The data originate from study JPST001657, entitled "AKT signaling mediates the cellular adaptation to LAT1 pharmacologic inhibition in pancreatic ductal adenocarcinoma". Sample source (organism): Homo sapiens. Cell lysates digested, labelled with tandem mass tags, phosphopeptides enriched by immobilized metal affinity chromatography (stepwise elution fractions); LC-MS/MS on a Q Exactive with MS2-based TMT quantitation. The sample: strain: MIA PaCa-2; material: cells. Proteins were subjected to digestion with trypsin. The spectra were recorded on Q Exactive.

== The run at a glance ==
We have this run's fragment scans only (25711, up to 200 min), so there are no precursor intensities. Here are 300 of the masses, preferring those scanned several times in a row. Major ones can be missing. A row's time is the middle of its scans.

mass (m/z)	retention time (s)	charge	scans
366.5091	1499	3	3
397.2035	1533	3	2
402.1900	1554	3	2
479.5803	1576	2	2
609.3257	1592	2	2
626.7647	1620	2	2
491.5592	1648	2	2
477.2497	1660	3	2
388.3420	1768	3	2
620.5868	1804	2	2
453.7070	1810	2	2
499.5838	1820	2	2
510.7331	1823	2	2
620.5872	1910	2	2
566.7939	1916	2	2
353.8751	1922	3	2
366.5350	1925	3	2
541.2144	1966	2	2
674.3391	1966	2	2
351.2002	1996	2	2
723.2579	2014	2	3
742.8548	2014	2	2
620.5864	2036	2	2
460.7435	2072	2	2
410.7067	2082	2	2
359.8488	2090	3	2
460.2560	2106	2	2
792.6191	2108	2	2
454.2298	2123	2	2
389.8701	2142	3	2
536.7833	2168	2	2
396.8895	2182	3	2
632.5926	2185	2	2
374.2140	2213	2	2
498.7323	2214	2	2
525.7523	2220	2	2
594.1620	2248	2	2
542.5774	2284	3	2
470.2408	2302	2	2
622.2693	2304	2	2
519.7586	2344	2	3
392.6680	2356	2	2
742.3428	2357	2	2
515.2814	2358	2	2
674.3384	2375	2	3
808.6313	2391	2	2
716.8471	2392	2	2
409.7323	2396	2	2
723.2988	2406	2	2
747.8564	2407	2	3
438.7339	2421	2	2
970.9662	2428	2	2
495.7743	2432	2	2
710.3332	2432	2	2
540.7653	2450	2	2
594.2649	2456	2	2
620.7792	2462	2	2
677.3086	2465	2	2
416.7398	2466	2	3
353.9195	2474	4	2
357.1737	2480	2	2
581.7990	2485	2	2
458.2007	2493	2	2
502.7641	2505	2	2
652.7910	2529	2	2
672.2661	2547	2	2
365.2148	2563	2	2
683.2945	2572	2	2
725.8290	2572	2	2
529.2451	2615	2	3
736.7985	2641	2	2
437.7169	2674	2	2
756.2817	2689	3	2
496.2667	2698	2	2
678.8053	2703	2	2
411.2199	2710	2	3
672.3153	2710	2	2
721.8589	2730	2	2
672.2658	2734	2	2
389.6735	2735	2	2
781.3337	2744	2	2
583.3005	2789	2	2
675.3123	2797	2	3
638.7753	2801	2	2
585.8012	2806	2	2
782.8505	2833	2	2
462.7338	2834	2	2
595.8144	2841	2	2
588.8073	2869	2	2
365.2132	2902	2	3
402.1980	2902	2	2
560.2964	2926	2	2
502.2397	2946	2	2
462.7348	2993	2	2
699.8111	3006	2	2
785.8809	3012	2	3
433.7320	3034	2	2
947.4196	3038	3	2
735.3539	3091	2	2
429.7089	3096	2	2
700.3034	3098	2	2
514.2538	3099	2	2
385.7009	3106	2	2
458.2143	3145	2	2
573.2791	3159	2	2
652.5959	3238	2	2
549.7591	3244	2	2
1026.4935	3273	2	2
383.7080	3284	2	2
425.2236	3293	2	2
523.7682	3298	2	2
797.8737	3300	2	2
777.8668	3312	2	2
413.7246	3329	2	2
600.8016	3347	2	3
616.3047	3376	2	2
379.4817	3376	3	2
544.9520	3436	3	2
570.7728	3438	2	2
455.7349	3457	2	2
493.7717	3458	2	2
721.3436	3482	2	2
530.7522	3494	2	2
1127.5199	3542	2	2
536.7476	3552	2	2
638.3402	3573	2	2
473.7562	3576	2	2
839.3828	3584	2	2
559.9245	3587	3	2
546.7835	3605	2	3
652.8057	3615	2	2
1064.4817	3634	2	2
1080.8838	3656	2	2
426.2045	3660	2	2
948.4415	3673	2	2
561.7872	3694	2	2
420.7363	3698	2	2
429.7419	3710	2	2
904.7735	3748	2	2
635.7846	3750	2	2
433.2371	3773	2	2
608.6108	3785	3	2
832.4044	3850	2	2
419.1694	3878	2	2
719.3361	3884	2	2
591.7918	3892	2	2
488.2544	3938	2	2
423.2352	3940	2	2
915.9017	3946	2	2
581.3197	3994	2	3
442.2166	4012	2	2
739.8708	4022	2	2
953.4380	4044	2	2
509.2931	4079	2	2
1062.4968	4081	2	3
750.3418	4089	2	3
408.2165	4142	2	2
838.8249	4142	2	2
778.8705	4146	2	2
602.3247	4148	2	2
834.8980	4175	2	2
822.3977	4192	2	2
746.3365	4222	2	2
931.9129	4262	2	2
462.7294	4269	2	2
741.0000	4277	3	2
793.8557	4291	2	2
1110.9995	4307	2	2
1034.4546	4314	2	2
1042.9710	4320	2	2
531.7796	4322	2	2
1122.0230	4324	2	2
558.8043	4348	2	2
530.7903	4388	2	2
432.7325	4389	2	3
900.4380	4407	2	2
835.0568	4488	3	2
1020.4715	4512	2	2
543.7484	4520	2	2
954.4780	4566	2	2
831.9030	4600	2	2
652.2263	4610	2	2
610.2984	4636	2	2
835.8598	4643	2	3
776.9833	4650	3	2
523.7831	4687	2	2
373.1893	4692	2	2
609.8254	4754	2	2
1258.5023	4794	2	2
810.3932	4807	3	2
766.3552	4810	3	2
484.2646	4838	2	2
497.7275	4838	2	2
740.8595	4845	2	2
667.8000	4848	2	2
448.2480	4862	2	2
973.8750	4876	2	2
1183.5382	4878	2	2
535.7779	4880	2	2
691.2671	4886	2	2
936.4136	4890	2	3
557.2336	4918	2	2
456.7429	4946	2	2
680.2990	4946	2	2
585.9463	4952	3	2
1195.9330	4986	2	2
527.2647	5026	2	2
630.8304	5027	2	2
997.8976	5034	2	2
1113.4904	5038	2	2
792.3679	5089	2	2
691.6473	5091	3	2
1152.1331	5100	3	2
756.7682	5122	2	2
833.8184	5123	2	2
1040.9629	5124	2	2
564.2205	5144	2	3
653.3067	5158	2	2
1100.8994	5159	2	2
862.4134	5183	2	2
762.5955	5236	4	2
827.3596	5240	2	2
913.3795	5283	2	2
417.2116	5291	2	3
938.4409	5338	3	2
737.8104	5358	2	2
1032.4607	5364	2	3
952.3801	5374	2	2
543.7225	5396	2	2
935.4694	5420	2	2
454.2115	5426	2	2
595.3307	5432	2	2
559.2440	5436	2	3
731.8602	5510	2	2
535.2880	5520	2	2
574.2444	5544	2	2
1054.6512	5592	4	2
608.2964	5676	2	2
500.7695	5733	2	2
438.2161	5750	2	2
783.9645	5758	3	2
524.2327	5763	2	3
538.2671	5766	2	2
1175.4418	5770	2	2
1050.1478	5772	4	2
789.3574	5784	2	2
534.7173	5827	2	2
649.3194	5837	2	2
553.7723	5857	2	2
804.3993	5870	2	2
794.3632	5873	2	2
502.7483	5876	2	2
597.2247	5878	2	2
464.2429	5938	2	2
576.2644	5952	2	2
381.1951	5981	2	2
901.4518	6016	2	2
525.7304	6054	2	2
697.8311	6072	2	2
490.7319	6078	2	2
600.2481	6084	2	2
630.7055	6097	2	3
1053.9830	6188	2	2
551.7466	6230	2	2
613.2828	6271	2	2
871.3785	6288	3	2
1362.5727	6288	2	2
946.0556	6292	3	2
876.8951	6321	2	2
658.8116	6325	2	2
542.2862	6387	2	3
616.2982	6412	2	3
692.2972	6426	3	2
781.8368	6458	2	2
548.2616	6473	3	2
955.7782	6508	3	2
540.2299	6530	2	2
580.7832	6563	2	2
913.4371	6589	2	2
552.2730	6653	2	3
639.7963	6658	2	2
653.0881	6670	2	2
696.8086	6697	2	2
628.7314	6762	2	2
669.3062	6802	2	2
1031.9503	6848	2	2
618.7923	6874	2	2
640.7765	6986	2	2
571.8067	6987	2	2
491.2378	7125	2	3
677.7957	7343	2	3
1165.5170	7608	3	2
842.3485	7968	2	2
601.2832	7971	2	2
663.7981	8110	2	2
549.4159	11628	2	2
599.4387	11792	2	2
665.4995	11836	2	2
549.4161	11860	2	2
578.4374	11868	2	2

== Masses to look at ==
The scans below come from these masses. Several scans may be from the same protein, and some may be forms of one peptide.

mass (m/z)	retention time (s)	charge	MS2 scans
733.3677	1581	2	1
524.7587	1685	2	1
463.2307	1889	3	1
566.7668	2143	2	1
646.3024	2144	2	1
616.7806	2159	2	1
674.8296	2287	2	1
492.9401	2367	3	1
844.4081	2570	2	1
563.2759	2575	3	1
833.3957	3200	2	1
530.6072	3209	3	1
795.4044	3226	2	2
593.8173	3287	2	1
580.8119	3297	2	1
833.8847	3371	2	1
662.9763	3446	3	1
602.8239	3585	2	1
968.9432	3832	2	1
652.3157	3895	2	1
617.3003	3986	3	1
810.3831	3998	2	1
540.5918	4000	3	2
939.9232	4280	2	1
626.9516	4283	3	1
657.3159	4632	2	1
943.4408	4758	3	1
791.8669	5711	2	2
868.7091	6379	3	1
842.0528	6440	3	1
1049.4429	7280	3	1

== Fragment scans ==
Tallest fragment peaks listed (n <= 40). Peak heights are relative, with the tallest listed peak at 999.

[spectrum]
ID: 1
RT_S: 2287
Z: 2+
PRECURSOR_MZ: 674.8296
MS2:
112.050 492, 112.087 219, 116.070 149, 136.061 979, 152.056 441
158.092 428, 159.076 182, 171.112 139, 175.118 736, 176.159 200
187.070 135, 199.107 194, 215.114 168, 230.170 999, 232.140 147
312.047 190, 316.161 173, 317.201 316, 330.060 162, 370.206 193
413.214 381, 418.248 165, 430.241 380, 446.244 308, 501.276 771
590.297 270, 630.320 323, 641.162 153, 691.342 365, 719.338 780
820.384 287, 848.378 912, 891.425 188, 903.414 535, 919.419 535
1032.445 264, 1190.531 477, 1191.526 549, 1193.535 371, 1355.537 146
Best hit: [TMT6plex]-SESGEEAPTGR
ID confidence: 0.99
From: DNA-directed RNA polymerase I subunit RPA34 (POLR1G, O15446)
Annotated peaks: 175.118 [y1], 232.140 [y2], 430.241 [y4], 501.276 [y5], 630.320 [y6], 903.414 [y9], 317.201 [b1], 446.244 [b2], 590.297 [b4], 719.338 [b5], 848.378 [b6], 919.419 [b7], 158.092 [y1-NH3], 215.114 [y2-NH3], 316.161 [y3-NH3], 413.214 [y4-NH3], 418.248 [a2], 691.342 [a5], 820.384 [a6], 891.425 [a7], 159.076 [int(TG)], 171.112 [int(PT-CO)], 187.070 [int(GE)], 199.107 [int(PT)], 112.087 [R-NH3 immonium], 230.170 [whole tag]

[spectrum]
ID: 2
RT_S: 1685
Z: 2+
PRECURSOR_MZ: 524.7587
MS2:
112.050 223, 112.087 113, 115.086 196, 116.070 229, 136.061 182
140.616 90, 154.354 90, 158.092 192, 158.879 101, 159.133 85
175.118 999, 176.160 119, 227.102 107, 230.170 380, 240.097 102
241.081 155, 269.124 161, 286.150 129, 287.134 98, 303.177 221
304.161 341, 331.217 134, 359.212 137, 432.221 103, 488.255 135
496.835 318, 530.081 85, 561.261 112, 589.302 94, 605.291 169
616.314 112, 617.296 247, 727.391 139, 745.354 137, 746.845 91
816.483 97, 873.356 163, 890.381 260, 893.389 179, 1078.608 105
Best hit: [TMT6plex]-EEEEGAR
ID confidence: 0.95
From: Voltage-dependent L-type calcium channel subunit alpha-1F (CACNA1F, O60840)
Annotated peaks: 175.118 [y1], 303.177 [y3], 432.221 [y4], 561.261 [y5], 359.212 [b1], 488.255 [b2], 617.296 [b3], 158.092 [y1-NH3], 286.150 [y3-NH3], 331.217 [a1], 589.302 [a3], 112.087 [R-NH3 immonium], 230.170 [whole tag]

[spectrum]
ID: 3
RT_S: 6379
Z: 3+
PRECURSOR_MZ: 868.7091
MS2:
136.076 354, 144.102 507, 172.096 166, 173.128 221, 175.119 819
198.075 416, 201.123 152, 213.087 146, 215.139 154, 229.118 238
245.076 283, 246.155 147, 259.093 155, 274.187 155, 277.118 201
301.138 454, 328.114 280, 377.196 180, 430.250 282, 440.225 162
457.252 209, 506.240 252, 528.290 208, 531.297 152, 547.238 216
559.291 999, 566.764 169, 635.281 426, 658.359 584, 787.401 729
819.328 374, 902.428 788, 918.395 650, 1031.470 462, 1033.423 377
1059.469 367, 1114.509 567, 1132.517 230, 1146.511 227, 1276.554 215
Best hit: [TMT6plex]-AEEVEDETVELDVS[Phospho]DEEMAR
ID confidence: 0.99
From: M-phase phosphoprotein 6 (MPHOSPH6, Q99547)
Annotated peaks: 175.119 [y1], 246.155 [y2], 377.196 [y3], 506.240 [y4], 635.281 [y5], 430.250 [b2], 559.291 [b3], 658.359 [b4], 787.401 [b5], 902.428 [b6], 1031.470 [b7], 1132.517 [b8], 819.328 [y7-H3PO4], 918.395 [y8-H3PO4], 1033.423 [y9-H3PO4], 1146.511 [y10-H3PO4], 1114.509 [b8-H2O], 531.297 [a3], 173.128 [int(TV-CO)], 201.123 [int(TV)], 229.118 [int(EV)], 245.076 [int(ED)], 259.093 [int(EE)]

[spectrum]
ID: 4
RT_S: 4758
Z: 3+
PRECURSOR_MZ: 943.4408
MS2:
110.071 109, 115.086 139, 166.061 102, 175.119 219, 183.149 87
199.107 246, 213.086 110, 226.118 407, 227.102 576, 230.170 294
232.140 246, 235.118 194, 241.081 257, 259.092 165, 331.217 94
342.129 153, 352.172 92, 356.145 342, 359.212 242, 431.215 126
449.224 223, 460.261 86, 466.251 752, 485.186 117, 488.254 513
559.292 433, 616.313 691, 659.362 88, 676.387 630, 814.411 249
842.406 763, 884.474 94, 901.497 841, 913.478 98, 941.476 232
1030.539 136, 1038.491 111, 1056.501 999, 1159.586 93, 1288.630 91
Best hit: [TMT6plex]-EEAGPEVDPEEEEEEPQPLPHGR
ID confidence: 0.99
From: Lysine-specific demethylase 4B (KDM4B, O94953)
Annotated peaks: 175.119 [y1], 232.140 [y2], 466.251 [y4], 676.387 [y6], 901.497 [y8], 1030.539 [y9], 1159.586 [y10], 1288.630 [y11], 359.212 [b1], 488.254 [b2], 559.292 [b3], 616.313 [b4], 842.406 [b6], 941.476 [b7], 1056.501 [b8], 352.172 [y3-NH3], 449.224 [y4-NH3], 659.362 [y6-NH3], 884.474 [y8-NH3], 1038.491 [b8-H2O], 331.217 [a1], 460.261 [a2], 814.411 [a6], 913.478 [a7], 199.107 [int(PE-CO)], 213.086 [int(DP)], 226.118 [int(PQ)], 227.102 [int(PE)], 235.118 [int(PH)], 241.081 [int(EE-H2O)], 259.092 [int(EE)], 342.129 [int(DPE)], 356.145 [int(PEE)], 485.186 [int(PEEE)], 110.071 [H immonium], 230.170 [whole tag]

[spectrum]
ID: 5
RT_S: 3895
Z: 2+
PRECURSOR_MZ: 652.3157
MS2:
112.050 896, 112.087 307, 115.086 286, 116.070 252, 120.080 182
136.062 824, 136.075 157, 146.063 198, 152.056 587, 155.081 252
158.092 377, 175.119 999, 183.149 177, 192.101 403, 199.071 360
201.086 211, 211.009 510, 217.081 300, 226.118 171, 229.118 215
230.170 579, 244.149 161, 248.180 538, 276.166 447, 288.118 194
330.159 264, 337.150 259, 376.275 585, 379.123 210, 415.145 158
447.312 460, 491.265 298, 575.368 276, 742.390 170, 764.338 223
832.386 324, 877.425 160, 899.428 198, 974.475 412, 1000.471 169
Best hit: [Acetyl]-MRPLTEEETR
ID confidence: 0.90
From: 60S ribosome subunit biogenesis protein NIP7 homolog (NIP7, Q9Y221)
Annotated peaks: 175.119 [y1], 276.166 [y2], 764.338 [y6], 877.425 [y7], 974.475 [y8], 330.159 [b2], 899.428 [b7], 158.092 [y1-NH3], 146.063 [a1], 112.087 [R-NH3 immonium]

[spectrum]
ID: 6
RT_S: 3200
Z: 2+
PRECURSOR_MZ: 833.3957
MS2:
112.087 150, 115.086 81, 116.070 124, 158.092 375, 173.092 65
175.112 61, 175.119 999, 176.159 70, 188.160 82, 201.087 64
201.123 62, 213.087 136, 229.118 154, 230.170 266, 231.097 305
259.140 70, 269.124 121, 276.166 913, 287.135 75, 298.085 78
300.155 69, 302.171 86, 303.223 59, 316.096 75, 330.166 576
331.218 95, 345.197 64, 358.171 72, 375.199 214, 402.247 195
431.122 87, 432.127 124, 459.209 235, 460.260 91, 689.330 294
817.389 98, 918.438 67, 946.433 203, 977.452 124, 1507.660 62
Best hit: [TMT6plex]-TENDQEISEDTR
ID confidence: 0.99
From: Zinc finger protein 3 (ZNF3, P17036)
Annotated peaks: 175.119 [y1], 276.166 [y2], 977.452 [y8], 331.218 [b1], 460.260 [b2], 689.330 [b4], 817.389 [b5], 946.433 [b6], 158.092 [y1-NH3], 259.140 [y2-NH3], 303.223 [a1], 918.438 [a6], 201.123 [int(IS)], 330.166 [int(EIS)], 459.209 [int(EISE)], 112.087 [R-NH3 immonium], 230.170 [whole tag]

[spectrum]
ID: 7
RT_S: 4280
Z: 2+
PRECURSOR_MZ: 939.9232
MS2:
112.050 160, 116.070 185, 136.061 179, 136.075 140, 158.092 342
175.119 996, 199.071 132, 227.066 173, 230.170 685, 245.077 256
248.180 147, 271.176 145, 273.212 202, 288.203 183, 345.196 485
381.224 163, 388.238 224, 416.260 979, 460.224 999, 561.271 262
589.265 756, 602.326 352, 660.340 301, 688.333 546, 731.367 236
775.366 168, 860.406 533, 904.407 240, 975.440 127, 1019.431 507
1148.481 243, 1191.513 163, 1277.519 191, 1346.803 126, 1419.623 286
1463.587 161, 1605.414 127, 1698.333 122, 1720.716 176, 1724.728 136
Best hit: [TMT6plex]-DDEVSEDEEADQLR
ID confidence: 0.99
From: Peroxisomal leader peptide-processing protease (TYSND1, Q2T9J0)
Annotated peaks: 175.119 [y1], 288.203 [y2], 416.260 [y3], 602.326 [y5], 731.367 [y6], 860.406 [y7], 975.440 [y8], 1191.513 [y10], 1419.623 [y12], 345.196 [b1], 460.224 [b2], 589.265 [b3], 688.333 [b4], 775.366 [b5], 904.407 [b6], 1019.431 [b7], 1148.481 [b8], 1277.519 [b9], 1463.587 [b11], 158.092 [y1-NH3], 271.176 [y2-NH3], 561.271 [a3], 660.340 [a4], 227.066 [int(DE-H2O)], 245.077 [int(DE)], 230.170 [whole tag]

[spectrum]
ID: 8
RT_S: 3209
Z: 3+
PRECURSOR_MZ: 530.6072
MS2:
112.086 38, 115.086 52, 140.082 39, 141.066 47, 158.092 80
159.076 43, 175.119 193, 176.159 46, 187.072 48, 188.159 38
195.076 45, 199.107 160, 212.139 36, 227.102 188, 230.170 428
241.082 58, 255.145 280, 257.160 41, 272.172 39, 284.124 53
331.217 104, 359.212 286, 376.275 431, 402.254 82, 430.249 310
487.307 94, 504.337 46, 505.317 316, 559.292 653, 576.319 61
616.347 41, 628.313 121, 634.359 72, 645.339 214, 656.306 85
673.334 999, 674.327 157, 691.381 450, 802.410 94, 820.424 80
Best hit: [TMT6plex]-EAENPEGEEK[TMT6plex]
ID confidence: 0.99
From: Hepatoma-derived growth factor (HDGF, P51858)
Annotated peaks: 376.275 [y1], 505.317 [y2], 634.359 [y3], 691.381 [y4], 820.424 [y5], 359.212 [b1], 430.249 [b2], 559.292 [b3], 673.334 [b4], 487.307 [y2-H2O], 616.347 [y3-H2O], 802.410 [y5-H2O], 656.306 [b4-NH3], 331.217 [a1], 402.254 [a2], 645.339 [a4], 159.076 [int(EG-CO)], 187.072 [int(EG)], 199.107 [int(PE-CO)], 227.102 [int(PE)], 284.124 [int(PEG)], 230.170 [whole tag]

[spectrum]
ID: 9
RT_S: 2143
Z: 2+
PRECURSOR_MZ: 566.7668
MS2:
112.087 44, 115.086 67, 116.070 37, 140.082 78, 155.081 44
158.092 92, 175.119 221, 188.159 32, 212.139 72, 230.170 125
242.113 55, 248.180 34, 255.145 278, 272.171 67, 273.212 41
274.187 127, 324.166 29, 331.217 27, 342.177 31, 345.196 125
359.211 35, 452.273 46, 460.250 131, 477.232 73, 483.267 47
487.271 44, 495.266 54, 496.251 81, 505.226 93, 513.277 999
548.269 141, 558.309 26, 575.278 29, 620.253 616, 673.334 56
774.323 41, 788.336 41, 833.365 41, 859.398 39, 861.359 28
Best hit: [TMT6plex]-DC[Carbamidomethyl]DPGSPR
ID confidence: 0.99
From: Vigilin (HDLBP, Q00341)
Annotated peaks: 175.119 [y1], 272.171 [y2], 513.277 [y5], 788.336 [y7], 345.196 [b1], 505.226 [b2], 620.253 [b3], 774.323 [b5], 861.359 [b6], 158.092 [y1-NH3], 255.145 [y2-NH3], 342.177 [y3-NH3], 495.266 [y5-H2O], 496.251 [y5-NH3], 477.232 [a2], 833.365 [a6], 155.081 [int(PG)], 242.113 [int(PGS)], 112.087 [R-NH3 immonium], 230.170 [whole tag]

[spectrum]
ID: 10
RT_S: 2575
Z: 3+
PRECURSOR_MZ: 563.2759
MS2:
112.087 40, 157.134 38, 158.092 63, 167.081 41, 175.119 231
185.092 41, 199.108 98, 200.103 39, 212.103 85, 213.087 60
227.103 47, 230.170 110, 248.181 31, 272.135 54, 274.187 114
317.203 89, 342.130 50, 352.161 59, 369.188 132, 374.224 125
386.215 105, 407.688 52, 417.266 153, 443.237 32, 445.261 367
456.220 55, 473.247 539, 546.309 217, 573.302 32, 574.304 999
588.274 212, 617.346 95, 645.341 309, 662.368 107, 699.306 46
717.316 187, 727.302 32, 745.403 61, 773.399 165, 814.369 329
Best hit: [TMT6plex]-SGAEAQTPEDSPNR
ID confidence: 0.99
From: Trans-Golgi network integral membrane protein 2 (TGOLN2, O43493)
Annotated peaks: 175.119 [y1], 386.215 [y3], 473.247 [y4], 588.274 [y5], 717.316 [y6], 814.369 [y7], 407.688 [y7++], 317.203 [b1], 374.224 [b2], 445.261 [b3], 574.304 [b4], 645.341 [b5], 773.399 [b6], 158.092 [y1-NH3], 272.135 [y2-NH3], 369.188 [y3-NH3], 456.220 [y4-NH3], 699.306 [y6-H2O], 417.266 [a3], 546.309 [a4], 617.346 [a5], 745.403 [a6], 167.081 [int(SP-H2O)], 185.092 [int(SP)], 199.108 [int(TP)], 200.103 [int(AQ)], 212.103 [int(PN)], 227.103 [int(PE)], 342.130 [int(PED)], 112.087 [R-NH3 immonium], 230.170 [whole tag]

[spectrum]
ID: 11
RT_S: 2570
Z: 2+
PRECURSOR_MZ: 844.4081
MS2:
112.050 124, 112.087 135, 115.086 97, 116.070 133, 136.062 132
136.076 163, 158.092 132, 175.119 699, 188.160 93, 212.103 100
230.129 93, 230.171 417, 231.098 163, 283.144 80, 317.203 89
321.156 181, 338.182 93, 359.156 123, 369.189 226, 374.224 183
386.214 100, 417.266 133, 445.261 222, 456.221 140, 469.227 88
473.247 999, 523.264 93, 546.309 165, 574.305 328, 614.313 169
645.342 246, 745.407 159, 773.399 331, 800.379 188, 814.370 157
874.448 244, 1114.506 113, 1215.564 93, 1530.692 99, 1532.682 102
The same neutral mass as scan 10, in a different charge state and at about the same time. Shared peaks include scan 10's b3, b4, b5, b6, y1, y3, y4 and y7.
Best hit: [TMT6plex]-SGAEAQTPEDSPNR
ID confidence: 0.99
From: Trans-Golgi network integral membrane protein 2 (TGOLN2, O43493)
Annotated peaks: 175.119 [y1], 386.214 [y3], 473.247 [y4], 814.370 [y7], 1114.506 [y10], 317.203 [b1], 374.224 [b2], 445.261 [b3], 574.305 [b4], 645.342 [b5], 773.399 [b6], 874.448 [b7], 1215.564 [b10], 158.092 [y1-NH3], 369.189 [y3-NH3], 456.221 [y4-NH3], 417.266 [a3], 546.309 [a4], 745.407 [a6], 212.103 [int(PN)], 112.087 [R-NH3 immonium], 230.171 [whole tag]

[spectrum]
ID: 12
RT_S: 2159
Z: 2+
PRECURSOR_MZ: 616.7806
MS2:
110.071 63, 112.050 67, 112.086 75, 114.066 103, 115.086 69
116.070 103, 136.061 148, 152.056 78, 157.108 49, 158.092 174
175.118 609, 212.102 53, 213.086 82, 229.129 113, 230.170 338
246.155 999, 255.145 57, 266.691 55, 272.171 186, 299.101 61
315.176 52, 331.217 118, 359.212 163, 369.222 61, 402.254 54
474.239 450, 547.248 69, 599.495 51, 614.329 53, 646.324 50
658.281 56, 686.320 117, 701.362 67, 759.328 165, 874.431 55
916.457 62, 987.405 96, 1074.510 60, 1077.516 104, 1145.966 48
Best hit: [TMT6plex]-EDPDGEN[Deamidated]AR
ID confidence: 0.98
From: Myelin expression factor 2 (MYEF2, Q9P2K5)
Annotated peaks: 175.118 [y1], 246.155 [y2], 547.248 [y5], 759.328 [y7], 359.212 [b1], 474.239 [b2], 686.320 [b4], 987.405 [b7], 157.108 [y1-H2O], 158.092 [y1-NH3], 229.129 [y2-NH3], 331.217 [a1], 213.086 [int(DP)], 112.086 [R-NH3 immonium], 230.170 [whole tag]

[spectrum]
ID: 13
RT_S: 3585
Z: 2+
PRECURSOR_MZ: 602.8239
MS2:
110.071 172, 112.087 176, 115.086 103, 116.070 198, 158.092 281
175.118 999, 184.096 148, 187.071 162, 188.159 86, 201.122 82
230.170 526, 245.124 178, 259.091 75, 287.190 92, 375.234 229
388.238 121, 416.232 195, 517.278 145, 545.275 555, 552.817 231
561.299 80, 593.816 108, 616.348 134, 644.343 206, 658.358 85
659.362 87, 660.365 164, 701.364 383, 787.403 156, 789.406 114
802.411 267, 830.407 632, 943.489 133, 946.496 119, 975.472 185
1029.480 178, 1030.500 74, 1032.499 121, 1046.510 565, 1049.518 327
Best hit: [TMT6plex]-GEEVGELSR
ID confidence: 0.99
From: 2',3'-cyclic-nucleotide 3'-phosphodiesterase (CNP, P09543)
Annotated peaks: 175.118 [y1], 375.234 [y3], 561.299 [y5], 660.365 [y6], 789.406 [y7], 287.190 [b1], 416.232 [b2], 545.275 [b3], 644.343 [b4], 701.364 [b5], 830.407 [b6], 943.489 [b7], 158.092 [y1-NH3], 245.124 [y2-NH3], 388.238 [a2], 517.278 [a3], 616.348 [a4], 802.411 [a6], 593.816 [prec-H2O++], 187.071 [int(GE)], 201.122 [int(LS)], 259.091 [int(EE)], 112.087 [R-NH3 immonium], 230.170 [whole tag]

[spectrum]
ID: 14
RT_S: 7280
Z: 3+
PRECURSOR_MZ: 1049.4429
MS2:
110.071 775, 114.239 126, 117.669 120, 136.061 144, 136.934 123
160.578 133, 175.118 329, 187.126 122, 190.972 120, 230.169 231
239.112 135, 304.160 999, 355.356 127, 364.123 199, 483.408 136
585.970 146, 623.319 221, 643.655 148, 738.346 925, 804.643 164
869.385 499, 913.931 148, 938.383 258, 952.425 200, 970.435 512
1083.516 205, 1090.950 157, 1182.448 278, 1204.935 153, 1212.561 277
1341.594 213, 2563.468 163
Best hit: [TMT6plex]-TYEDMTLEELEDHEDEFNEEDER
ID confidence: 0.99
From: Phosducin-like protein 3 (PDCL3, Q9H2J4)
Annotated peaks: 175.118 [y1], 304.160 [y2], 938.383 [y7], 1182.448 [y9], 623.319 [b3], 738.346 [b4], 869.385 [b5], 970.435 [b6], 1083.516 [b7], 1212.561 [b8], 1341.594 [b9], 952.425 [b6-H2O], 110.071 [H immonium], 230.169 [whole tag]

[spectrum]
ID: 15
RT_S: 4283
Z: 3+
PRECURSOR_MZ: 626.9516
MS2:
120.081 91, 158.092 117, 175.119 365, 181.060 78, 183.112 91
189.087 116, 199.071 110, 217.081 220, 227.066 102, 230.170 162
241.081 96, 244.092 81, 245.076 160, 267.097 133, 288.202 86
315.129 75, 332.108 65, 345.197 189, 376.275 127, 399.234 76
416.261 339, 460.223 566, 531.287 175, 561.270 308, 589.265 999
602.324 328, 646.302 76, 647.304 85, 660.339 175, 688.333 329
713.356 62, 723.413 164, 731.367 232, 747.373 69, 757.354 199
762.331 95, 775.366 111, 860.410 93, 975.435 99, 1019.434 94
The same neutral mass as scan 7, in a different charge state and at about the same time. The peaks in common include scan 7's b7, y1, y2, y3, y5, y6, y7 and y8.
Best hit: [TMT6plex]-DDEVSEDEEADQLR
ID confidence: 0.99
From: Peroxisomal leader peptide-processing protease (TYSND1, Q2T9J0)
Annotated peaks: 175.119 [y1], 288.202 [y2], 416.261 [y3], 531.287 [y4], 602.324 [y5], 731.367 [y6], 860.410 [y7], 975.435 [y8], 345.197 [b1], 460.223 [b2], 589.265 [b3], 688.333 [b4], 775.366 [b5], 1019.434 [b7], 158.092 [y1-NH3], 399.234 [y3-NH3], 713.356 [y6-H2O], 757.354 [b5-H2O], 561.270 [a3], 660.339 [a4], 747.373 [a5], 189.087 [int(SE-CO)], 199.071 [int(SE-H2O)], 217.081 [int(SE)], 227.066 [int(DE-H2O)], 244.092 [int(DQ)], 245.076 [int(DE)], 315.129 [int(ADQ)], 332.108 [int(SED)], 230.170 [whole tag]

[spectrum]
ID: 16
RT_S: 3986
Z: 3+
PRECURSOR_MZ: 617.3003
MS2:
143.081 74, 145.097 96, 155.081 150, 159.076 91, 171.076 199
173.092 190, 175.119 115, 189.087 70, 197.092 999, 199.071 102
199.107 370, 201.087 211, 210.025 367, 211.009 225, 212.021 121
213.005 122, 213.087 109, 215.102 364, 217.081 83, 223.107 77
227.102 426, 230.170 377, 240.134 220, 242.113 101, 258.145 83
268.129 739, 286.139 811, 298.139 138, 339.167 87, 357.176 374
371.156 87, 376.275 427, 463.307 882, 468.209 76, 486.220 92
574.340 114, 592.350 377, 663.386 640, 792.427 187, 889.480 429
Best hit: [Acetyl]-ATAAETSASEPEAESK[TMT6plex]
ID confidence: 0.99
From: Spliceosome associated factor 3, U4/U6 recycling protein (SART3, Q15020)
Annotated peaks: 376.275 [y1], 463.307 [y2], 592.350 [y3], 663.386 [y4], 792.427 [y5], 889.480 [y6], 215.102 [b2], 286.139 [b3], 357.176 [b4], 486.220 [b5], 574.340 [y3-H2O], 197.092 [b2-H2O], 268.129 [b3-H2O], 339.167 [b4-H2O], 468.209 [b5-H2O], 258.145 [a3], 143.081 [int(AA)], 145.097 [int(TA-CO)], 155.081 [int(TA-H2O)], 159.076 [int(SA)], 171.076 [int(TS-H2O)], 173.092 [int(TA)], 189.087 [int(TS)], 199.071 [int(SE-H2O)], 199.107 [int(EP-CO)], 201.087 [int(AE)], 217.081 [int(SE)], 227.102 [int(EP)], 298.139 [int(PEA)], 230.170 [whole tag]

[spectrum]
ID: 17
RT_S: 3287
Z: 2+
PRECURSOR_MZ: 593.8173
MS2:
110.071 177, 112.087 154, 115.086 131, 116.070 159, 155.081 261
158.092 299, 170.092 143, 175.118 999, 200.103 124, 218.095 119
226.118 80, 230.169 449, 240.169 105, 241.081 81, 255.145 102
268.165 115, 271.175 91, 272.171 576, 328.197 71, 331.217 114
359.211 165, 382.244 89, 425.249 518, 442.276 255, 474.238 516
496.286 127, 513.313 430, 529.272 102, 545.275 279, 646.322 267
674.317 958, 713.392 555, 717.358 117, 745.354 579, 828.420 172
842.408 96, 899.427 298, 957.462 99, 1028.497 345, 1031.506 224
Best hit: [TMT6plex]-EDAEAPGIR
ID confidence: 0.99
From: Hepatoma-derived growth factor (HDGF, P51858)
Annotated peaks: 175.118 [y1], 442.276 [y4], 513.313 [y5], 713.392 [y7], 828.420 [y8], 359.211 [b1], 474.238 [b2], 545.275 [b3], 674.317 [b4], 745.354 [b5], 842.408 [b6], 899.427 [b7], 158.092 [y1-NH3], 271.175 [y2-NH3], 328.197 [y3-NH3], 425.249 [y4-NH3], 496.286 [y5-NH3], 331.217 [a1], 646.322 [a4], 717.358 [a5], 155.081 [int(PG)], 226.118 [int(APG)], 268.165 [int(PGI)], 112.087 [R-NH3 immonium], 230.169 [whole tag]

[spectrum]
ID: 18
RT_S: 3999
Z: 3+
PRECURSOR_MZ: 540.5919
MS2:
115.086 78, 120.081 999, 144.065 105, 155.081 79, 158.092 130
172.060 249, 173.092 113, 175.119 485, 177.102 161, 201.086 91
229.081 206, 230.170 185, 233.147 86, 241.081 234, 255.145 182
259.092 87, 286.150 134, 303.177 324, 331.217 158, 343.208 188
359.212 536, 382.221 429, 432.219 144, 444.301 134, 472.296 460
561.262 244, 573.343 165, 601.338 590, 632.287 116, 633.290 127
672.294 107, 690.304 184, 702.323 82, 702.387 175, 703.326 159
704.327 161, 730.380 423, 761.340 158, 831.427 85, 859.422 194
Best hit: [TMT6plex]-ELEEEAEEEQR
ID confidence: 0.99
From: Phosducin-like protein 3 (PDCL3, Q9H2J4)
Annotated peaks: 175.119 [y1], 303.177 [y2], 432.219 [y3], 561.262 [y4], 690.304 [y5], 761.340 [y6], 359.212 [b1], 472.296 [b2], 601.338 [b3], 730.380 [b4], 859.422 [b5], 158.092 [y1-NH3], 286.150 [y2-NH3], 672.294 [y5-H2O], 331.217 [a1], 444.301 [a2], 573.343 [a3], 702.387 [a4], 831.427 [a5], 173.092 [int(EA-CO)], 201.086 [int(EA)], 241.081 [int(EE-H2O)], 259.092 [int(EE)], 230.170 [whole tag]

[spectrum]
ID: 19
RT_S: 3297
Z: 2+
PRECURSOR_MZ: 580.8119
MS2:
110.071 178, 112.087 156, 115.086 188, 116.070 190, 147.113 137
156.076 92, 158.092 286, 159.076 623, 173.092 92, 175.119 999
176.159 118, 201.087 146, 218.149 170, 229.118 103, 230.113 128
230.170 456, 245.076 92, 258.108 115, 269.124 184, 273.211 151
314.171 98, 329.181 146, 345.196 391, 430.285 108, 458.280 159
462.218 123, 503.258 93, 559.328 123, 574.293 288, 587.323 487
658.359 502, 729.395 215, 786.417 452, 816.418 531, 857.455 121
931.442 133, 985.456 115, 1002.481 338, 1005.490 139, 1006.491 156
Best hit: [TMT6plex]-DLEAAGAER
ID confidence: 0.99
From: G protein-regulated inducer of neurite outgrowth 1 (GPRIN1, Q7Z2K8)
Annotated peaks: 175.119 [y1], 503.258 [y5], 574.293 [y6], 816.418 [y8], 345.196 [b1], 458.280 [b2], 587.323 [b3], 658.359 [b4], 729.395 [b5], 786.417 [b6], 857.455 [b7], 158.092 [y1-NH3], 430.285 [a2], 559.328 [a3], 173.092 [int(EA-CO)], 201.087 [int(EA)], 258.108 [int(GAE)], 314.171 [int(LEA)], 112.087 [R-NH3 immonium], 230.170 [whole tag]

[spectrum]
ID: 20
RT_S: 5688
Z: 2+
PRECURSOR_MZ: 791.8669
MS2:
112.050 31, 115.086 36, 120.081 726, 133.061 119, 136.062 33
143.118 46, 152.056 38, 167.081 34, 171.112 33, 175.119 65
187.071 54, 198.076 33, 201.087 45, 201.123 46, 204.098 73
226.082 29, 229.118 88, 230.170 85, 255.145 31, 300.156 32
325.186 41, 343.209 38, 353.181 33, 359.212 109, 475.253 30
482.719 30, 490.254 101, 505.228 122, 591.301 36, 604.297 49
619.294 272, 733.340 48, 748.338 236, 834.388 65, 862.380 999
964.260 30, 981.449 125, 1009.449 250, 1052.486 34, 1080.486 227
Best hit: [TMT6plex]-EMEENFAVEAAN
ID confidence: 0.99
From: Vimentin (VIM, P08670)
Annotated peaks: 133.061 [y1], 204.098 [y2], 359.212 [b1], 490.254 [b2], 619.294 [b3], 748.338 [b4], 862.380 [b5], 1009.449 [b6], 1080.486 [b7], 187.071 [y2-NH3], 591.301 [a3], 834.388 [a5], 981.449 [a6], 1052.486 [a7], 143.118 [int(AV-CO)], 171.112 [int(AV)], 201.087 [int(EA)], 201.123 [int(VE-CO)], 229.118 [int(VE)], 300.156 [int(AVE)], 120.081 [F immonium], 230.170 [whole tag]

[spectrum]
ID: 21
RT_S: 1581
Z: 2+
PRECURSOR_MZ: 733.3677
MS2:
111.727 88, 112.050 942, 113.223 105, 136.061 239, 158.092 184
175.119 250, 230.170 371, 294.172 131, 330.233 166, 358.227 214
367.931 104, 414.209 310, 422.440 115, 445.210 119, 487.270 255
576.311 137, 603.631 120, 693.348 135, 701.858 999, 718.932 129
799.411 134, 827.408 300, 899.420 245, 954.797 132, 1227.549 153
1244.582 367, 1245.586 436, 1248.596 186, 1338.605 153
Best hit: unassigned

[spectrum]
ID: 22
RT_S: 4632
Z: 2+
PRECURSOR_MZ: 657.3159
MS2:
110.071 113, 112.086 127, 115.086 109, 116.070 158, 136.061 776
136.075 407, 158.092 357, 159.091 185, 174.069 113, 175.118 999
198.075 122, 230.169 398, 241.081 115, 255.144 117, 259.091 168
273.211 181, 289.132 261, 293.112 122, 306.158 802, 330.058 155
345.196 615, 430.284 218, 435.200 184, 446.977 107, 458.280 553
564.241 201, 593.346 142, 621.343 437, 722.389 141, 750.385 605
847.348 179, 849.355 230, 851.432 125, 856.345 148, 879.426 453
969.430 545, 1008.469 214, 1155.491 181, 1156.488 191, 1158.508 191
Best hit: [TMT6plex]-DLYEEEMR
ID confidence: 0.99
From: Vimentin (VIM, P08670)
Annotated peaks: 175.118 [y1], 306.158 [y2], 435.200 [y3], 564.241 [y4], 856.345 [y6], 969.430 [y7], 345.196 [b1], 458.280 [b2], 621.343 [b3], 750.385 [b4], 879.426 [b5], 1008.469 [b6], 158.092 [y1-NH3], 289.132 [y2-NH3], 430.284 [a2], 593.346 [a3], 722.389 [a4], 851.432 [a5], 241.081 [int(EE-H2O)], 259.091 [int(EE)], 293.112 [int(YE)], 112.086 [R-NH3 immonium], 136.075 [Y immonium], 230.169 [whole tag]

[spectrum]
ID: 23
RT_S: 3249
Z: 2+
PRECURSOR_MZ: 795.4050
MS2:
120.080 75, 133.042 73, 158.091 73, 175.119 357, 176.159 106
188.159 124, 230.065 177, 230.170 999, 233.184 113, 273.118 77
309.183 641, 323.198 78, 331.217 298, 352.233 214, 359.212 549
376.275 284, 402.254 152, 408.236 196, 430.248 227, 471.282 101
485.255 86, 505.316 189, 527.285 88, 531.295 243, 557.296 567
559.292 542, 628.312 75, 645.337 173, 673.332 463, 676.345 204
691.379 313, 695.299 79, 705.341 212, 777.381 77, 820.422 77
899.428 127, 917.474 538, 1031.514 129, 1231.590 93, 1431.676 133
Same neutral mass as scan 8, at another charge. The peaks in common include scan 8's b1, b2, b3, b4, y1, y2, y4 and y5.
Best hit: [TMT6plex]-EAENPEGEEK[TMT6plex]
ID confidence: 0.99
From: Hepatoma-derived growth factor (HDGF, P51858)
Annotated peaks: 376.275 [y1], 505.316 [y2], 691.379 [y4], 820.422 [y5], 917.474 [y6], 1031.514 [y7], 1231.590 [y9], 359.212 [b1], 430.248 [b2], 559.292 [b3], 673.332 [b4], 899.428 [b6], 331.217 [a1], 402.254 [a2], 531.295 [a3], 645.337 [a4], 230.170 [whole tag]

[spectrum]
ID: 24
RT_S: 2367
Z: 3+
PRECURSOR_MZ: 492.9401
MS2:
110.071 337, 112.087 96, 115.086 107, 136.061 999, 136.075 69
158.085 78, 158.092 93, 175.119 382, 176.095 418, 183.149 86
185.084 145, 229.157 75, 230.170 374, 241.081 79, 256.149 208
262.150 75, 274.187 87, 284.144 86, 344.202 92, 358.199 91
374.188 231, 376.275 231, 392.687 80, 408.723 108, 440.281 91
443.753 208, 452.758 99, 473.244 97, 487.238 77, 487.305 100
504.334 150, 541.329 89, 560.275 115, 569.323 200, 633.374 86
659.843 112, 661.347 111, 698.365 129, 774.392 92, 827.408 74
Best hit: [TMT6plex]-AREEEEQK[TMT6plex]
ID confidence: 0.99
From: 28 kDa heat- and acid-stable phosphoprotein (PDAP1, Q13442)
Annotated peaks: 376.275 [y1], 504.334 [y2], 633.374 [y3], 229.157 [b2++], 358.199 [b4++], 487.238 [b6++], 487.305 [y2-NH3], 440.281 [b2-NH3], 569.323 [b3-NH3], 698.365 [b4-NH3], 827.408 [b5-NH3], 112.087 [R-NH3 immonium], 230.170 [whole tag]

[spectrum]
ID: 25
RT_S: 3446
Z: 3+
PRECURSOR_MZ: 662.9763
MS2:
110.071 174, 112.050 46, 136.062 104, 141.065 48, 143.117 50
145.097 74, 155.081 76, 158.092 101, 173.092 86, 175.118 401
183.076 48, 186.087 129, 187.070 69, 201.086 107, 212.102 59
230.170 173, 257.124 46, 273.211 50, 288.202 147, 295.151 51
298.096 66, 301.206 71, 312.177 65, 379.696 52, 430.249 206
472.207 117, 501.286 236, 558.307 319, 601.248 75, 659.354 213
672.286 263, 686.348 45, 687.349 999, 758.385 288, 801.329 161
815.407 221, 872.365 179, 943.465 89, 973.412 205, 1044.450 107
Best hit: [TMT6plex]-AEAGEAGQATAEAEC[Carbamidomethyl]HR
ID confidence: 0.99
From: Probable bifunctional dTTP/UTP pyrophosphatase/methyltransferase protein (ASMTL, O95671)
Annotated peaks: 175.118 [y1], 312.177 [y2], 472.207 [y3], 601.248 [y4], 672.286 [y5], 801.329 [y6], 872.365 [y7], 973.412 [y8], 1044.450 [y9], 301.206 [b1], 430.249 [b2], 501.286 [b3], 558.307 [b4], 687.349 [b5], 758.385 [b6], 815.407 [b7], 943.465 [b8], 158.092 [y1-NH3], 295.151 [y2-NH3], 273.211 [a1], 659.354 [a5], 145.097 [int(AT-CO)], 155.081 [int(AT-H2O)], 173.092 [int(AT)], 183.076 [int(EA-H2O)], 186.087 [int(GQ)], 187.070 [int(GE)], 201.086 [int(EA)], 257.124 [int(AGQ)], 298.096 [int(C[Carbamidomethyl]H)], 110.071 [H immonium], 230.170 [whole tag]

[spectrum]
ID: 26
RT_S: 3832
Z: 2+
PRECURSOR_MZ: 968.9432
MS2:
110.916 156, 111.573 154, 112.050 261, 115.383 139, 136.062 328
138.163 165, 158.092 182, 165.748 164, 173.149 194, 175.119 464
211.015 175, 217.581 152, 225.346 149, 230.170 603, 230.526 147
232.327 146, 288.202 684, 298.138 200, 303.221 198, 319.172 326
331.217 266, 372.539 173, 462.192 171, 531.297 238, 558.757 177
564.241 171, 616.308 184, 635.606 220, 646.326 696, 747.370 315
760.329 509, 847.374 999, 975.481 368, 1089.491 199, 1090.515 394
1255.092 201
Best hit: [TMT6plex]-TAEDTVEDAC[Carbamidomethyl]PAEGSR
ID confidence: 0.99
From: Tectonin beta-propeller repeat-containing protein 1 (TECPR1, Q7Z6L1)
Annotated peaks: 175.119 [y1], 319.172 [y3], 616.308 [y6], 847.374 [y8], 331.217 [b1], 531.297 [b3], 646.326 [b4], 747.370 [b5], 975.481 [b7], 1090.515 [b8], 158.092 [y1-NH3], 303.221 [a1], 298.138 [int(PAE)], 230.170 [whole tag]

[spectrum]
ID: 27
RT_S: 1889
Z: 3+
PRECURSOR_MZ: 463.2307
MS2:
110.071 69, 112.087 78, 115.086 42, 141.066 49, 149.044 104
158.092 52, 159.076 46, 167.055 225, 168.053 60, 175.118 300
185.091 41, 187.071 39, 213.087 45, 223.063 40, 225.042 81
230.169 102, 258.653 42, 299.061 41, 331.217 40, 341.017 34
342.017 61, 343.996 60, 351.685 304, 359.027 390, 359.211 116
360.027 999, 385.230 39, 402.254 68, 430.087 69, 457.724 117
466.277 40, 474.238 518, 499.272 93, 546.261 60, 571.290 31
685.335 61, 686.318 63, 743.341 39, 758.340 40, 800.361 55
Compared with scan 12, the neutral mass is about 155.12 Da heavier. The peaks in common include that scan's b1, b2, b4 and y1.
Best hit: [TMT6plex]-EDPDGENARR
ID confidence: 0.99
From: Myelin expression factor 2 (MYEF2, Q9P2K5)
Annotated peaks: 175.118 [y1], 331.217 [y2], 402.254 [y3], 258.653 [y4++], 351.685 [y6++], 457.724 [y8++], 359.211 [b1], 474.238 [b2], 571.290 [b3], 686.318 [b4], 743.341 [b5], 158.092 [y1-NH3], 385.230 [y3-NH3], 499.272 [y4-NH3], 685.335 [y6-NH3], 800.361 [y7-NH3], 159.076 [int(GE-CO)], 185.091 [int(DP-CO)], 187.071 [int(GE)], 213.087 [int(DP)], 112.087 [R-NH3 immonium], 230.169 [whole tag]

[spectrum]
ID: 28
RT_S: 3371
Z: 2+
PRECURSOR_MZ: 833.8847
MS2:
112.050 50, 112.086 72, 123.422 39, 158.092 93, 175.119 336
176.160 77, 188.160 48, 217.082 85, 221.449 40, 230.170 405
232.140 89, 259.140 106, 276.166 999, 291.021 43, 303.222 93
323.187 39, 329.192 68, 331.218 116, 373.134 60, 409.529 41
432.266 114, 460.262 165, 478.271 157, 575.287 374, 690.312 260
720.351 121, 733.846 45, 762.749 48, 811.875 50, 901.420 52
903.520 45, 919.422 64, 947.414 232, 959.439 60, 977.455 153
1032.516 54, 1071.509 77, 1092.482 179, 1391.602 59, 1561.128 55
Against scan 6, this peptide measures about 0.98 Da heavier. The peaks in common include that scan's b1, b2, y1, y2 and y8. Shifted by that mass: that scan's b4 to 690.312, b6 to 947.414.
Best hit: [TMT6plex]-TEN[Deamidated]DQEISEDTR
ID confidence: 0.99
From: Zinc finger protein 3 (ZNF3, P17036)
Annotated peaks: 175.119 [y1], 276.166 [y2], 720.351 [y6], 977.455 [y8], 1092.482 [y9], 331.218 [b1], 460.262 [b2], 575.287 [b3], 690.312 [b4], 947.414 [b6], 1391.602 [b10], 158.092 [y1-NH3], 259.140 [y2-NH3], 959.439 [y8-H2O], 303.222 [a1], 432.266 [a2], 919.422 [a6], 217.082 [int(SE)], 373.134 [int(DQE)], 112.086 [R-NH3 immonium], 230.170 [whole tag]

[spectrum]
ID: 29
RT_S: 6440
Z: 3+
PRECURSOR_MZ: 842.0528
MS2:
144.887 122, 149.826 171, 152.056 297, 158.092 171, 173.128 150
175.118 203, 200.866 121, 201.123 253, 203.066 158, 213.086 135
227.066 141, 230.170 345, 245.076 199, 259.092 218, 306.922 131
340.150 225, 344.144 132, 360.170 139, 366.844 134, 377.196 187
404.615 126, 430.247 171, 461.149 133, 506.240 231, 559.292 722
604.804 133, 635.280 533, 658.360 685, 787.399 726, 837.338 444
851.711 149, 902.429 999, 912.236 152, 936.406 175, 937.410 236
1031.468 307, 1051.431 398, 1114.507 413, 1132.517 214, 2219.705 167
Against scan 3, the neutral mass is about 79.97 Da lighter. The peaks in common include scan 3's b5, b6, b7, b8, y1, y3, y4 and y5.
Best hit: [TMT6plex]-AEEVEDETVELDVSDEEMAR
ID confidence: 0.99
From: M-phase phosphoprotein 6 (MPHOSPH6, Q99547)
Annotated peaks: 175.118 [y1], 377.196 [y3], 506.240 [y4], 635.280 [y5], 837.338 [y7], 936.406 [y8], 1051.431 [y9], 430.247 [b2], 559.292 [b3], 658.360 [b4], 787.399 [b5], 902.429 [b6], 1031.468 [b7], 1132.517 [b8], 158.092 [y1-NH3], 360.170 [y3-NH3], 1114.507 [b8-H2O], 173.128 [int(TV-CO)], 201.123 [int(TV)], 203.066 [int(SD)], 227.066 [int(ED-H2O)], 245.076 [int(ED)], 259.092 [int(EE)], 344.144 [int(VED)], 461.149 [int(SDEE)], 230.170 [whole tag]

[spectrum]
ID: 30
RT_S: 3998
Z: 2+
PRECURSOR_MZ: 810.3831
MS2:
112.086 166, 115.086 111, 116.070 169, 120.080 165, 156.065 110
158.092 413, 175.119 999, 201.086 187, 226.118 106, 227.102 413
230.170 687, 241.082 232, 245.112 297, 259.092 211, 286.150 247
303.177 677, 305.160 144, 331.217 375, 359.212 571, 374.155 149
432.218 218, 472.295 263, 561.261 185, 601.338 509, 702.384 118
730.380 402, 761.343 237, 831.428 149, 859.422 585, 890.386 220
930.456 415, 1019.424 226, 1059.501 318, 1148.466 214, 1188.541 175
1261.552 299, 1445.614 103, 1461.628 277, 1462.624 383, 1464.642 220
Same neutral mass as scan 18, at another charge and at about the same time. Recurring here: scan 18's b3, b4, b5, y1, y2, y3, y4 and y6.
Best hit: [TMT6plex]-ELEEEAEEEQR
ID confidence: 0.99
From: Phosducin-like protein 3 (PDCL3, Q9H2J4)
Annotated peaks: 175.119 [y1], 303.177 [y2], 432.218 [y3], 561.261 [y4], 761.343 [y6], 890.386 [y7], 1019.424 [y8], 1148.466 [y9], 1261.552 [y10], 359.212 [b1], 472.295 [b2], 601.338 [b3], 730.380 [b4], 859.422 [b5], 930.456 [b6], 1059.501 [b7], 1188.541 [b8], 158.092 [y1-NH3], 286.150 [y2-NH3], 331.217 [a1], 702.384 [a4], 831.428 [a5], 201.086 [int(EA)], 241.082 [int(EE-H2O)], 259.092 [int(EE)], 112.086 [R-NH3 immonium], 230.170 [whole tag]

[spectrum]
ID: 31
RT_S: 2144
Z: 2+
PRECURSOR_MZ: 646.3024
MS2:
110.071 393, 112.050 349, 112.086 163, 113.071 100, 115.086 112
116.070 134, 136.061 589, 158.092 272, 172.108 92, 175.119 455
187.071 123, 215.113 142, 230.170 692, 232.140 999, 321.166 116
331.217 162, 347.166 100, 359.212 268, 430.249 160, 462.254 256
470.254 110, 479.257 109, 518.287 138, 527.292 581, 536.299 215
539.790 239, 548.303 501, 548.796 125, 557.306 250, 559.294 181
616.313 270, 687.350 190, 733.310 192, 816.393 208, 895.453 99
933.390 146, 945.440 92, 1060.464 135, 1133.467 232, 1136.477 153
Best hit: [TMT6plex]-EAEGAEEDGR
ID confidence: 0.99
From: Lysine-specific demethylase 4B (KDM4B, O94953)
Annotated peaks: 175.119 [y1], 232.140 [y2], 347.166 [y3], 733.310 [y7], 933.390 [y9], 359.212 [b1], 430.249 [b2], 559.294 [b3], 616.313 [b4], 687.350 [b5], 816.393 [b6], 945.440 [b7], 1060.464 [b8], 158.092 [y1-NH3], 215.113 [y2-NH3], 331.217 [a1], 187.071 [int(EG)], 112.086 [R-NH3 immonium], 230.170 [whole tag]

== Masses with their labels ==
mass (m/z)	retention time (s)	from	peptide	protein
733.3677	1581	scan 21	no label	-
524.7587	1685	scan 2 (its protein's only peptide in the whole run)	[TMT6plex]-EEEEGAR	CACNA1F (rests on one peptide)
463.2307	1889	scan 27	[TMT6plex]-EDPDGENARR	MYEF2
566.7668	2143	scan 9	[TMT6plex]-DC[Carbamidomethyl]DPGSPR	HDLBP
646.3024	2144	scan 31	[TMT6plex]-EAEGAEEDGR	KDM4B
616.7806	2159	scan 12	[TMT6plex]-EDPDGEN[Deamidated]AR	MYEF2
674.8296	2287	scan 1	[TMT6plex]-SESGEEAPTGR	POLR1G
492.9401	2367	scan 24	[TMT6plex]-AREEEEQK[TMT6plex]	PDAP1
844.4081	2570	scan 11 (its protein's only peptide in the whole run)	[TMT6plex]-SGAEAQTPEDSPNR	TGOLN2 (rests on one peptide)
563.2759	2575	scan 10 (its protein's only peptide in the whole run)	[TMT6plex]-SGAEAQTPEDSPNR	TGOLN2 (rests on one peptide)
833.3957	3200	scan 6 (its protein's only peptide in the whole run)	[TMT6plex]-TENDQEISEDTR	ZNF3 (rests on one peptide)
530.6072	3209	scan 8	[TMT6plex]-EAENPEGEEK[TMT6plex]	HDGF
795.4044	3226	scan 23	[TMT6plex]-EAENPEGEEK[TMT6plex]	HDGF
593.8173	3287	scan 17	[TMT6plex]-EDAEAPGIR	HDGF
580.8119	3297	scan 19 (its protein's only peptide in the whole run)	[TMT6plex]-DLEAAGAER	GPRIN1 (rests on one peptide)
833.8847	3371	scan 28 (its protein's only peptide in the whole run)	[TMT6plex]-TEN[Deamidated]DQEISEDTR	ZNF3 (rests on one peptide)
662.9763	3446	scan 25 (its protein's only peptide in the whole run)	[TMT6plex]-AEAGEAGQATAEAEC[Carbamidomethyl]HR	ASMTL (rests on one peptide)
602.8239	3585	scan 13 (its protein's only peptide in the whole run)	[TMT6plex]-GEEVGELSR	CNP (rests on one peptide)
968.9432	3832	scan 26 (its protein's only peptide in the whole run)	[TMT6plex]-TAEDTVEDAC[Carbamidomethyl]PAEGSR	TECPR1 (rests on one peptide)
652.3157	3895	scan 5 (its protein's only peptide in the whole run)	[Acetyl]-MRPLTEEETR	NIP7 (rests on one peptide)
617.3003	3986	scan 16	[Acetyl]-ATAAETSASEPEAESK[TMT6plex]	SART3
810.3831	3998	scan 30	[TMT6plex]-ELEEEAEEEQR	PDCL3
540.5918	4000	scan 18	[TMT6plex]-ELEEEAEEEQR	PDCL3
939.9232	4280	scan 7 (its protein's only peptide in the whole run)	[TMT6plex]-DDEVSEDEEADQLR	TYSND1 (rests on one peptide)
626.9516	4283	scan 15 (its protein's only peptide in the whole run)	[TMT6plex]-DDEVSEDEEADQLR	TYSND1 (rests on one peptide)
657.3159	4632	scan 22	[TMT6plex]-DLYEEEMR	VIM
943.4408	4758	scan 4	[TMT6plex]-EEAGPEVDPEEEEEEPQPLPHGR	KDM4B
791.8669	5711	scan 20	[TMT6plex]-EMEENFAVEAAN	VIM
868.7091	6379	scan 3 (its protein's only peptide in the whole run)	[TMT6plex]-AEEVEDETVELDVS[Phospho]DEEMAR	MPHOSPH6 (rests on one peptide)
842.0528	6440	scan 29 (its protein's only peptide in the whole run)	[TMT6plex]-AEEVEDETVELDVSDEEMAR	MPHOSPH6 (rests on one peptide)
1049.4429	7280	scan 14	[TMT6plex]-TYEDMTLEELEDHEDEFNEEDER	PDCL3

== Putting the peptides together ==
- Scans 4 and 31: 2 peptides of Lysine-specific demethylase 4B (KDM4B, O94953). These scans cover residues 410-442 of its 1096 residues.
- Scans 8, 17 and 23: 2 peptides of Hepatoma-derived growth factor (HDGF, P51858). These scans cover residues 171-180 and 227-235 of its 240 residues.
- Scans 12 and 27: 2 peptides of Myelin expression factor 2 (MYEF2, Q9P2K5). These scans cover residues 175-184 of its 600 residues.
- Scans 14, 18 and 30: 2 peptides of Phosducin-like protein 3 (PDCL3, Q9H2J4). These scans cover residues 28-38 and 47-69 of its 239 residues.
- Scans 20 and 22: 2 peptides of Vimentin (VIM, P08670). These scans cover residues 148-155 and 346-357 of its 466 residues.